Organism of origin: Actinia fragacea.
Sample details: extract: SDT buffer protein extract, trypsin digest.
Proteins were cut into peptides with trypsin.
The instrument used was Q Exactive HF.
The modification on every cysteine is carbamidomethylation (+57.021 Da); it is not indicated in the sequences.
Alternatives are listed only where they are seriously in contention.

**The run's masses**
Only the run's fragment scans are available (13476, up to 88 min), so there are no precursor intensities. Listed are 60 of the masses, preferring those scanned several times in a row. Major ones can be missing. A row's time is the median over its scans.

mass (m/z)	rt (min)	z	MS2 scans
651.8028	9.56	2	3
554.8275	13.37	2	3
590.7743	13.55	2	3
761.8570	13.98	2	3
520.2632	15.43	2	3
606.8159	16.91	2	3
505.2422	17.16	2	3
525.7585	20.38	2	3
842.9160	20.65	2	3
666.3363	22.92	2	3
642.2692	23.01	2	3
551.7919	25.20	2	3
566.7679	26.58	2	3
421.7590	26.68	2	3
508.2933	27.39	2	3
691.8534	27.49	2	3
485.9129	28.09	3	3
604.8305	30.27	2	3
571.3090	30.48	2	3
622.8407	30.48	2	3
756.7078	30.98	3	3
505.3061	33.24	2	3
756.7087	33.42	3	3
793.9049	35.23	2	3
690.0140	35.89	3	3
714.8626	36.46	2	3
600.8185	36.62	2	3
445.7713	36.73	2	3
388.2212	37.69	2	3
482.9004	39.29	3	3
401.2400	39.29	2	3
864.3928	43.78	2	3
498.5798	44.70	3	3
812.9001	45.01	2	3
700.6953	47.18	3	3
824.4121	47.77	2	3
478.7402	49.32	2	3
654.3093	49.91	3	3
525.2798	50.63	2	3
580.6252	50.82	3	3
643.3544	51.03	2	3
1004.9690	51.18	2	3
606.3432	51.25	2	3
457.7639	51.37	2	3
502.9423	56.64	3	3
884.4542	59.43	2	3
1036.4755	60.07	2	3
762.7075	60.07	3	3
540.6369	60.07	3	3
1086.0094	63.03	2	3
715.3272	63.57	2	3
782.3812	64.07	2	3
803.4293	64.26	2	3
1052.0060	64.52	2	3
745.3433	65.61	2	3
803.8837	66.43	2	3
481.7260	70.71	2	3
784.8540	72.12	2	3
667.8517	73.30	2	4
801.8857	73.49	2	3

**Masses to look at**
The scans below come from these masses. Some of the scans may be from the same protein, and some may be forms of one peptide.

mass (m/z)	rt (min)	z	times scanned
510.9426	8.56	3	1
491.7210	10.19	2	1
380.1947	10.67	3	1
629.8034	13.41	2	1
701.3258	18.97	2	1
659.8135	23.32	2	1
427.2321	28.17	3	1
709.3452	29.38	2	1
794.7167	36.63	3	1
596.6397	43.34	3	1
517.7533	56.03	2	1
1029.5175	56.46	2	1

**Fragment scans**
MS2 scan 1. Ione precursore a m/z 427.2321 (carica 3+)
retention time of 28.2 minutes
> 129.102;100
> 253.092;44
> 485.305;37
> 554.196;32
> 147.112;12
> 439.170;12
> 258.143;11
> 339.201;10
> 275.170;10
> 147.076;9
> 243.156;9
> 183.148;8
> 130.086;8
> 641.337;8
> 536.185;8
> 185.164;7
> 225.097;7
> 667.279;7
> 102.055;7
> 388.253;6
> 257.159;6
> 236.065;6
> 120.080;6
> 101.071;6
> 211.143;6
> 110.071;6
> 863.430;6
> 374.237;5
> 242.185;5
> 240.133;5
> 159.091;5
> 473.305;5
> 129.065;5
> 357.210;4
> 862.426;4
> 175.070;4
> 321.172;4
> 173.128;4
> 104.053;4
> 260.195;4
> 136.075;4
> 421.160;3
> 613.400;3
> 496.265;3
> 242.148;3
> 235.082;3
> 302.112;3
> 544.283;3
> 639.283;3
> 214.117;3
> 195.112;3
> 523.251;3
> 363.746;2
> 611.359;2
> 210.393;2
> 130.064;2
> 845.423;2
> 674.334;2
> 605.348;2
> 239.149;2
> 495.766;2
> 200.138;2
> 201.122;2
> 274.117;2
First choice: DHWDLKPLQK (0.99)
Peak labels: immonium Q (101.071), immonium H (110.071), y1-H2O (129.102), y1-NH3 (130.086), y1 (147.112), immonium W (159.091), internal PL-CO (183.148), internal PL (211.143), a2 (225.097), b2-H2O (235.082), internal LQ (242.148), internal LK (242.185), y4²⁺ (243.156), b2 (253.092), y2-H2O (257.159), y2-NH3 (258.143), internal WD-CO (274.117), y2 (275.170), internal WD (302.112), internal PLQ (339.201), internal DLK (357.210), y6²⁺ (363.746), y3 (388.253), b3-H2O (421.160), b3 (439.170), y4 (485.305), b4-H2O (536.185), b4 (554.196), y5 (613.400), a5 (639.283), b5 (667.279)

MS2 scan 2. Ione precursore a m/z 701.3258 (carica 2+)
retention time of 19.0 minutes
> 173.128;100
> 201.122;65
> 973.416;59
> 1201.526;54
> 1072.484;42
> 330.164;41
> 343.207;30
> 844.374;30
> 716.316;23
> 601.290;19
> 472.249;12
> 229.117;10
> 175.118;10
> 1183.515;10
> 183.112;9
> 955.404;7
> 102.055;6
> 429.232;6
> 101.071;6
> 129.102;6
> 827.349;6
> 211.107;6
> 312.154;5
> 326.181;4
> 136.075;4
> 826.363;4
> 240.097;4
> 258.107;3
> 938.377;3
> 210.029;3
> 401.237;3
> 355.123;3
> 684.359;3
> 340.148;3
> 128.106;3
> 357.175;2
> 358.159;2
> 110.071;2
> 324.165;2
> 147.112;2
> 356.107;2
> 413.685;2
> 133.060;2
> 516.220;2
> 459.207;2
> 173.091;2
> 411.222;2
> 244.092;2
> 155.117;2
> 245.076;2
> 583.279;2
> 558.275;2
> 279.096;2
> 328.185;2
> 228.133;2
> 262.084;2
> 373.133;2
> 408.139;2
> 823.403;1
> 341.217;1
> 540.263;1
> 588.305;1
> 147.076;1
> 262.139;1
First choice: TVEVEQDEEPAR (0.99)
Peak labels: immonium Q (101.071), immonium E (102.055), a2 (173.128), y1 (175.118), b2-H2O (183.112), b2 (201.122), internal VE-H2O (211.107), internal VE (229.117), internal EQ-H2O (240.097), internal QD (244.092), internal DE (245.076), internal EQ (258.107), b3-H2O (312.154), y3-NH3 (326.181), internal VEV (328.185), b3 (330.164), internal EVE-H2O (340.148), y3 (343.207), internal EQD-H2O (355.123), internal VEQ (357.175), internal EVE (358.159), internal EQD (373.133), a4 (401.237), b4-H2O (411.222), y7-H2O²⁺ (413.685), b4 (429.232), y4 (472.249), b5-H2O (540.263), b5 (558.275), y5-H2O (583.279), y5 (601.290), y6 (716.316), y7-H2O (826.363), y7-NH3 (827.349), y7 (844.374), y8-H2O (955.404), y8 (973.416), y9 (1072.484), y10-H2O (1183.515), y10 (1201.526)

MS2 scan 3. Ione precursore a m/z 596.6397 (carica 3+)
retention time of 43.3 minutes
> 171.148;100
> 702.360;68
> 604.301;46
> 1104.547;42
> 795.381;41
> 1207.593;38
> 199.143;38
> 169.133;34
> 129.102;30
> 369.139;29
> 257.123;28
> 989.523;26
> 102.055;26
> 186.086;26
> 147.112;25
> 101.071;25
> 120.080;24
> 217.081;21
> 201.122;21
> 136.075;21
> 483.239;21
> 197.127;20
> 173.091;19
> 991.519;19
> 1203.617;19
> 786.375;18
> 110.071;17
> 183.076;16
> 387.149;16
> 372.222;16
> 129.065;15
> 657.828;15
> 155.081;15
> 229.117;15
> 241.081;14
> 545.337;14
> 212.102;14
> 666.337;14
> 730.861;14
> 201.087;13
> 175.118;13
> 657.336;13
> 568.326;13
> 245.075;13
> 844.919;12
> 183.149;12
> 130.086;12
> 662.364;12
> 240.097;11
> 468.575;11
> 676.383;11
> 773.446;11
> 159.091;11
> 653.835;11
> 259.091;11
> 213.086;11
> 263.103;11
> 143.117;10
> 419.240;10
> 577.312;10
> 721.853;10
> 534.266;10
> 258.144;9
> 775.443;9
First choice: VVEEQVDSEIDRLEK (0.99)
Peak labels: immonium Q (101.071), immonium E (102.055), y1-H2O (129.102), y1-NH3 (130.086), y1 (147.112), a2 (171.148), b2 (199.143), y2-H2O (258.144), internal EEQ-H2O (369.139), internal EEQ (387.149), y4 (545.337), y11-H2O²⁺ (657.336), y11-NH3²⁺ (657.828), y11²⁺ (666.337), y12-H2O²⁺ (721.853), y12²⁺ (730.861), y6 (773.446), y13-H2O²⁺ (786.375), y13²⁺ (795.381), y14²⁺ (844.919), y8 (989.523), y9 (1104.547), y10 (1203.617)

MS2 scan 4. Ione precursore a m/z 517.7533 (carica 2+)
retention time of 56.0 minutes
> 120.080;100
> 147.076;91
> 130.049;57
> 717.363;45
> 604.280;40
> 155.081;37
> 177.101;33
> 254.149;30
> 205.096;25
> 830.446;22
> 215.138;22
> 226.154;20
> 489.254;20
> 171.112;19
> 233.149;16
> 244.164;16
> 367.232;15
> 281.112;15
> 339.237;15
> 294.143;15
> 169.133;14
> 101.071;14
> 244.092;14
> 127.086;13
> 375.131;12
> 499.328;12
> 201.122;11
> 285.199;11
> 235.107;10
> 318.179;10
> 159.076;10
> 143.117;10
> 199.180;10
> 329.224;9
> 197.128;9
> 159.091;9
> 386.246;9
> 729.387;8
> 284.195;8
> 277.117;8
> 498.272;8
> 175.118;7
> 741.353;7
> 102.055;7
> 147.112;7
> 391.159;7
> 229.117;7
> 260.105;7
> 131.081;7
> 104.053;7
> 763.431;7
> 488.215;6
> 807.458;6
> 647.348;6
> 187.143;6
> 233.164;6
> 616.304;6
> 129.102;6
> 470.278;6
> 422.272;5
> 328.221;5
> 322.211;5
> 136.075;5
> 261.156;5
First choice: none found

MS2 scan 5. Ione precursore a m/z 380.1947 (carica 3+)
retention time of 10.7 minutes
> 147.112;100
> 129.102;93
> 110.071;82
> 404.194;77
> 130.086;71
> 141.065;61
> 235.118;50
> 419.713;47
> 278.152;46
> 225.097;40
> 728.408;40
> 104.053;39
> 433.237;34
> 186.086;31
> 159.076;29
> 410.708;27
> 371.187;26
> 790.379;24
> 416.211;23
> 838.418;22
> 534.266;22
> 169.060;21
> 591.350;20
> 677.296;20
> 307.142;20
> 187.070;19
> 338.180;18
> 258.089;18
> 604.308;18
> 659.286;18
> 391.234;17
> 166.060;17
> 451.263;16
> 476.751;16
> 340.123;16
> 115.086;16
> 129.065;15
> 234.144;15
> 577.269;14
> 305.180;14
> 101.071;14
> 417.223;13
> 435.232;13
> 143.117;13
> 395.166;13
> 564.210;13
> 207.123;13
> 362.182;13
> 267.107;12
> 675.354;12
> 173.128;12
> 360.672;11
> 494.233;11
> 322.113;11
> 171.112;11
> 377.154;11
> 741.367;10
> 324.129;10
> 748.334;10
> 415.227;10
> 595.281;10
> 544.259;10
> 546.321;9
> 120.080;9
First choice: ADSHHSLLMK (0.99)
Peak labels: immonium M (104.053), immonium H (110.071), y1-H2O (129.102), y1-NH3 (130.086), y1 (147.112), a2 (159.076), b2-H2O (169.060), b2 (187.070), y2 (278.152), internal DSH-H2O (322.113), internal HSL (338.180), internal DSH (340.123), y3 (391.234), y7²⁺ (433.237), internal HSLL (451.263), y8²⁺ (476.751), y9²⁺ (534.266), y5 (591.350), y6 (728.408), b7 (748.334)
Apparently also in the isolation window: EHGAVTLQASK (3+, m/z 380.87): y2 (234.144), b2 (267.107), y3 (305.180), b3 (324.129), b4 (395.166), b5 (494.233), y5 (546.321), b6 (595.281)

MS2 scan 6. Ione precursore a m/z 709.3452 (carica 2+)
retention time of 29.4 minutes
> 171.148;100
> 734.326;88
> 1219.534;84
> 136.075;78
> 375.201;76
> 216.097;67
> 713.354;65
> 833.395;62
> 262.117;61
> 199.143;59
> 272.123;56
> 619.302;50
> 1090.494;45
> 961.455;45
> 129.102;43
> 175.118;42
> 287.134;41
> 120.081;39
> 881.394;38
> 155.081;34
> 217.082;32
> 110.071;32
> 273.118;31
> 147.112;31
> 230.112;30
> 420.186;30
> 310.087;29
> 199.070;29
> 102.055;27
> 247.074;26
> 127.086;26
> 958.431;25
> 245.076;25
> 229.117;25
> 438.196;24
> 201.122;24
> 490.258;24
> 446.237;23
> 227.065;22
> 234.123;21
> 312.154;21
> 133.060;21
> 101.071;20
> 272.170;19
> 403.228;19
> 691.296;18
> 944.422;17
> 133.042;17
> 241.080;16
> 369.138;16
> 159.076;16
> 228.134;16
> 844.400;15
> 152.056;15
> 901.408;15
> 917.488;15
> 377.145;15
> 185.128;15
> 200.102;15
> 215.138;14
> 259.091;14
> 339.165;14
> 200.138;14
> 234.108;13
Compared with scan 3, the neutral mass is about 370.22 Da lighter. Recurring here: that scan's b2. Moved by the same mass: scan 3's y4 to 175.118 (y1 here), y6 to 403.228 (y3 here), y8 to 619.302 (y5 here), y9 to 734.326 (y6 here), y10 to 833.395 (y7 here).
First choice: VVEEQVDSEIDR (0.99)
Peak labels: immonium Q (101.071), immonium E (102.055), a2 (171.148), y1 (175.118), b2 (199.143), y2-NH3 (273.118), y3 (403.228), y5 (619.302), y6 (734.326), y7 (833.395), y8-NH3 (944.422), y8 (961.455), y9 (1090.494), y10 (1219.534)

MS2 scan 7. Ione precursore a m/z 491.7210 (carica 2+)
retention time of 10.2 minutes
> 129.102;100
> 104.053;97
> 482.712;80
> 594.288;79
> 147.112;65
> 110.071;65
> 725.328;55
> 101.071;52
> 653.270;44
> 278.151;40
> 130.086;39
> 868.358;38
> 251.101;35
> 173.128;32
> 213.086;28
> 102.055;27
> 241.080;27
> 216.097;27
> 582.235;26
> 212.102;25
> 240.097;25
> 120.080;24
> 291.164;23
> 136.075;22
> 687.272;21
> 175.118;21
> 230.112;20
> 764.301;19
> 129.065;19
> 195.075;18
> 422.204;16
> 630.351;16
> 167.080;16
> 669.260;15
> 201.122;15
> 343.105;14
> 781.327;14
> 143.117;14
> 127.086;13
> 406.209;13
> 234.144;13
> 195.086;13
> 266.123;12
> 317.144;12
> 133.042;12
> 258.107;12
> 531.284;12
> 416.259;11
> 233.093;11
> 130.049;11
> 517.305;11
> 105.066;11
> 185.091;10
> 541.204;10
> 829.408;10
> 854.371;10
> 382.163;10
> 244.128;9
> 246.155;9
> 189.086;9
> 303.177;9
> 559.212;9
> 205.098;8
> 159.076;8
First choice: QEMTSQMK (0.99)
Peak labels: a1 (101.071), immonium E (102.055), immonium M (104.053), y1-H2O (129.102), y1-NH3 (130.086), y1 (147.112), internal TS (189.086), internal MT-CO (205.098), internal SQ (216.097), a2 (230.112), internal MT (233.093), b2-H2O (240.097), b2-NH3 (241.080), b2 (258.107), y2 (278.151), internal TSQ (317.144), y3 (406.209), precursor-H2O²⁺ (482.712), b5-H2O (559.212), y5 (594.288), b6-H2O (687.272), y6 (725.328), y7 (854.371)

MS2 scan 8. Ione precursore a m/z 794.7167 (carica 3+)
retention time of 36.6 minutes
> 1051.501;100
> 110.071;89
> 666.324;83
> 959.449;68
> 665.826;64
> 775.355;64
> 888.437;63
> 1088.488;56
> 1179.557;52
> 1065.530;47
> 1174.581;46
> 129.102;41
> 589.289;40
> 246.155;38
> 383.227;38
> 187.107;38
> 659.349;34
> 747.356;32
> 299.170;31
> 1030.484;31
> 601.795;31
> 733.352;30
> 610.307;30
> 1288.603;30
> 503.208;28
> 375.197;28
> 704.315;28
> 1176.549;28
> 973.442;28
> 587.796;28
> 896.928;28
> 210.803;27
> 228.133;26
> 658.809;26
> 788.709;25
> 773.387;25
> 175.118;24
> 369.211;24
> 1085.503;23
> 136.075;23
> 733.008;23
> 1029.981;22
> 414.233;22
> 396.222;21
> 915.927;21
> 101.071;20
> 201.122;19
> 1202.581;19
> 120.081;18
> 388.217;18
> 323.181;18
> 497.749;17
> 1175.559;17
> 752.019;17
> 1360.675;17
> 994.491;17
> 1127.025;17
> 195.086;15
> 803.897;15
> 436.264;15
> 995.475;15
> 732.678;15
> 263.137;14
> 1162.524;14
First choice: no peptide assigned

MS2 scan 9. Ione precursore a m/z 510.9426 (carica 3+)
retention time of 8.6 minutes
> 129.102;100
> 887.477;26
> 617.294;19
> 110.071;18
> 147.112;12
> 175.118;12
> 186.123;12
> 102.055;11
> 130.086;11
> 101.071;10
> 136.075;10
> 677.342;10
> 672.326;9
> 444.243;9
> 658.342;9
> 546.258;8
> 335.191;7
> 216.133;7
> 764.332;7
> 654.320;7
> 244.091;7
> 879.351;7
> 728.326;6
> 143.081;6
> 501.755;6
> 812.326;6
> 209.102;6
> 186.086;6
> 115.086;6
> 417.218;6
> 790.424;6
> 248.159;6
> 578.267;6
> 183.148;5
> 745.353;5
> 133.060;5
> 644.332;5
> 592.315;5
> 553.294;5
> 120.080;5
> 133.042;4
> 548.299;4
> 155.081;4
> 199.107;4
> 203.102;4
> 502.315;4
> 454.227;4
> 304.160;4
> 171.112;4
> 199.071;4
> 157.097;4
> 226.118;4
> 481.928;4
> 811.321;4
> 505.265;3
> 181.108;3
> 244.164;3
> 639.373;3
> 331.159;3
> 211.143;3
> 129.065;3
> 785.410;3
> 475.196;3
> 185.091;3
First choice: SKDQGKPLENVSTK (0.99)
Peak labels: immonium Q (101.071), immonium E (102.055), y1-H2O (129.102), y1-NH3 (130.086), y1 (147.112), b2-NH3 (199.107), b2 (216.133), y2 (248.159), b3 (331.159), y3 (335.191), y8²⁺ (444.243), internal PLEN (454.227), y13³⁺ (481.928), precursor-NH3³⁺ (505.265), y5 (548.299), internal PLENV (553.294), y11-NH3²⁺ (592.315), b6 (644.332), y12²⁺ (658.342), y6 (677.342), y7 (790.424), y8 (887.477)

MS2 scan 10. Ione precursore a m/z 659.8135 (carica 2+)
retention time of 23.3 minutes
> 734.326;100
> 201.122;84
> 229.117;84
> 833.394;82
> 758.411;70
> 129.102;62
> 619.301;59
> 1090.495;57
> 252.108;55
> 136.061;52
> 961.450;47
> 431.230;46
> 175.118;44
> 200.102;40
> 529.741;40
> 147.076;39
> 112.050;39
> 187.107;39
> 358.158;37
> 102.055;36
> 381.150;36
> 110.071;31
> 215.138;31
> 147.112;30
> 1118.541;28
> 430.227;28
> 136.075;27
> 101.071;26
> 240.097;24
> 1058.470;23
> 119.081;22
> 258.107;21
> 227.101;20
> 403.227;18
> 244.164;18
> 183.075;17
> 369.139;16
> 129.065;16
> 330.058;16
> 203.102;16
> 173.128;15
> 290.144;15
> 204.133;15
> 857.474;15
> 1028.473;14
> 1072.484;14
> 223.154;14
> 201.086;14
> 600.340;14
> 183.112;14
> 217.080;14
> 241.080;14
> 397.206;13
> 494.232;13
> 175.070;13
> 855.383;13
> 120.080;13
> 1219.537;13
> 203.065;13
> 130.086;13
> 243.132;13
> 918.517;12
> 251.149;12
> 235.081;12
Compared with scan 6, the neutral mass is about 99.06 Da lighter. Shared peaks include that scan's y1, y3, y5, y6, y7, y8, y9 and y10.
First choice: VEEQVDSEIDR (0.99)
Peak labels: immonium Q (101.071), immonium E (102.055), y1 (175.118), a2 (201.122), b2 (229.117), y2 (290.144), b3 (358.158), y3 (403.227), y5 (619.301), y6 (734.326), y7 (833.394), y8 (961.450), y9-H2O (1072.484), y9 (1090.495), y10 (1219.537)

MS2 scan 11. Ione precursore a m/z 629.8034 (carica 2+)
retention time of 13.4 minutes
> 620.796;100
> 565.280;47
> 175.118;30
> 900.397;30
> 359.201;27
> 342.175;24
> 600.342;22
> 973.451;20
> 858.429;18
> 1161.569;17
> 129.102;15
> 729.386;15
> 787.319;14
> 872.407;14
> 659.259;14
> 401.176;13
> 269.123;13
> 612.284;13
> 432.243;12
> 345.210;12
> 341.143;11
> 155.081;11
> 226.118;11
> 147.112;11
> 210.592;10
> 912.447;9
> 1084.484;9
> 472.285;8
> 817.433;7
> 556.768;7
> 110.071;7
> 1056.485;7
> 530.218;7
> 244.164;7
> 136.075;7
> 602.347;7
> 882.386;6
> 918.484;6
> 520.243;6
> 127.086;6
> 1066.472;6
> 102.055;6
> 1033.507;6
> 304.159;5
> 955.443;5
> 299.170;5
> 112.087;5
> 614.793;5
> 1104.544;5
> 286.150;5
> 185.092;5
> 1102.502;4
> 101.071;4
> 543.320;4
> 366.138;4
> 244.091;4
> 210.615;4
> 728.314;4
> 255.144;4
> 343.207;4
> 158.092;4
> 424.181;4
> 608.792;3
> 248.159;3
First choice: ERDEEGALPSR (0.99)
Peak labels: a1 (102.055), immonium R-NH3 (112.087), y1-NH3 (158.092), y1 (175.118), internal PS (185.092), b2-NH3 (269.123), b2 (286.150), y3-NH3 (342.175), y3 (359.201), b3 (401.176), y4 (472.285), b4 (530.218), y5 (543.320), y10-NH3²⁺ (556.768), y10²⁺ (565.280), y6 (600.342), precursor-H2O²⁺ (620.796), b5 (659.259), y7 (729.386), b7 (787.319), y8 (858.429), a8 (872.407), b8-H2O (882.386), b8 (900.397), y9-H2O (955.443), y9 (973.451), a10 (1056.485), b10-H2O (1066.472), b10 (1084.484)

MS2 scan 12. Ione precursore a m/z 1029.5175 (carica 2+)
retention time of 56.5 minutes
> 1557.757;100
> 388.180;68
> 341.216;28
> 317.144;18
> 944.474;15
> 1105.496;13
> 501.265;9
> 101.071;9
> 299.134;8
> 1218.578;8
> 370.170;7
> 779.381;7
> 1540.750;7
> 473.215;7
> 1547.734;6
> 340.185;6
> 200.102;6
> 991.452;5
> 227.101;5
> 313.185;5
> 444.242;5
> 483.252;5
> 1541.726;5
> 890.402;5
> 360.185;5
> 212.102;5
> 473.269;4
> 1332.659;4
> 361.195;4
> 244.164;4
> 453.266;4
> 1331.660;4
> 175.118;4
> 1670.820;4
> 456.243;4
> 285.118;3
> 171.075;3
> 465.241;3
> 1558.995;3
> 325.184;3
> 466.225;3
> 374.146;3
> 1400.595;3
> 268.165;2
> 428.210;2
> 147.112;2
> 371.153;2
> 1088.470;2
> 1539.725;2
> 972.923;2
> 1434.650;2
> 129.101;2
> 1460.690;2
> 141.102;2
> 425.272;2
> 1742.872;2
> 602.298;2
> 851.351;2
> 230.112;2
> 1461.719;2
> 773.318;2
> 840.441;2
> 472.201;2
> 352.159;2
First choice: STQAIPELINTGNQTEWR (0.99)
Peak labels: immonium Q (101.071), b2-H2O (171.075), y1 (175.118), internal QA (200.102), internal TQ-H2O (212.102), internal PE (227.101), internal TQ (230.112), b3-H2O (299.134), internal QAI (313.185), b3 (317.144), internal IPE (340.185), internal LIN (341.216), a4 (360.185), y2 (361.195), b4-H2O (370.170), b4-NH3 (371.153), b4 (388.180), internal IPEL (453.266), y3-NH3 (473.215), a5 (473.269), b5-H2O (483.252), b5 (501.265), y13²⁺ (779.381), b8 (840.441), y7 (890.402), y8 (991.452), y9-NH3 (1088.470), y9 (1105.496), y10 (1218.578), y11 (1331.660), y11 iso1 (1332.659), y12 (1460.690), y13 (1557.757)

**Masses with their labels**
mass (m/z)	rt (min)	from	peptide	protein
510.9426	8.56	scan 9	SKDQGKPLENVSTK	WD repeat-containing protein 63-like isoform X1 (A0A6P8IM32)
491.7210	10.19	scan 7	QEMTSQMK	Guanylate-binding protein 2-like (A0A6P8JF70)
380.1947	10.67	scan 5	ADSHHSLLMK	Aspartyl aminopeptidase (A0A6P8HRV8)
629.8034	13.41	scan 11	ERDEEGALPSR	Xin actin-binding repeat-containing protein 2-like isoform X2 (A0A6P8H2I3)
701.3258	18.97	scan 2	TVEVEQDEEPAR	Xin actin-binding repeat-containing protein 2-like isoform X2 (A0A6P8H2I3)
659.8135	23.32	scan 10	VEEQVDSEIDR	Thioredoxin domain-containing protein 9 (A0A6P8ISI7)
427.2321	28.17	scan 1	DHWDLKPLQK	Aspartyl aminopeptidase (A0A6P8HRV8)
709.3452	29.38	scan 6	VVEEQVDSEIDR	Thioredoxin domain-containing protein 9 (A0A6P8ISI7)
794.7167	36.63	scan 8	unknown	-
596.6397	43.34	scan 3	VVEEQVDSEIDRLEK	Thioredoxin domain-containing protein 9 (A0A6P8ISI7)
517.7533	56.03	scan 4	unknown	-
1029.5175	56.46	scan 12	STQAIPELINTGNQTEWR	WD repeat-containing protein 63-like isoform X1 (A0A6P8IM32)

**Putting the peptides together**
- Scans 1 and 5: 2 peptides of Aspartyl aminopeptidase (LOC116295452, A0A6P8HRV8, Actinia tenebrosa). These scans cover residues 51-60 and 217-226 of its 479 residues.
- Scans 2 and 11: 2 peptides of Xin actin-binding repeat-containing protein 2-like isoform X2 (LOC116287130, A0A6P8H2I3, Actinia tenebrosa). These scans cover residues 205-215 and 782-793 of its 838 residues.
- Scans 3, 6 and 10: 3 peptides of Thioredoxin domain-containing protein 9 (LOC116304353, A0A6P8ISI7, Actinia tenebrosa). These scans cover residues 17-31 of its 219 residues.
- Scans 9 and 12: 2 peptides of WD repeat-containing protein 63-like isoform X1 (LOC116302680, A0A6P8IM32, Actinia tenebrosa). These scans cover residues 221-238 and 602-615 of its 872 residues.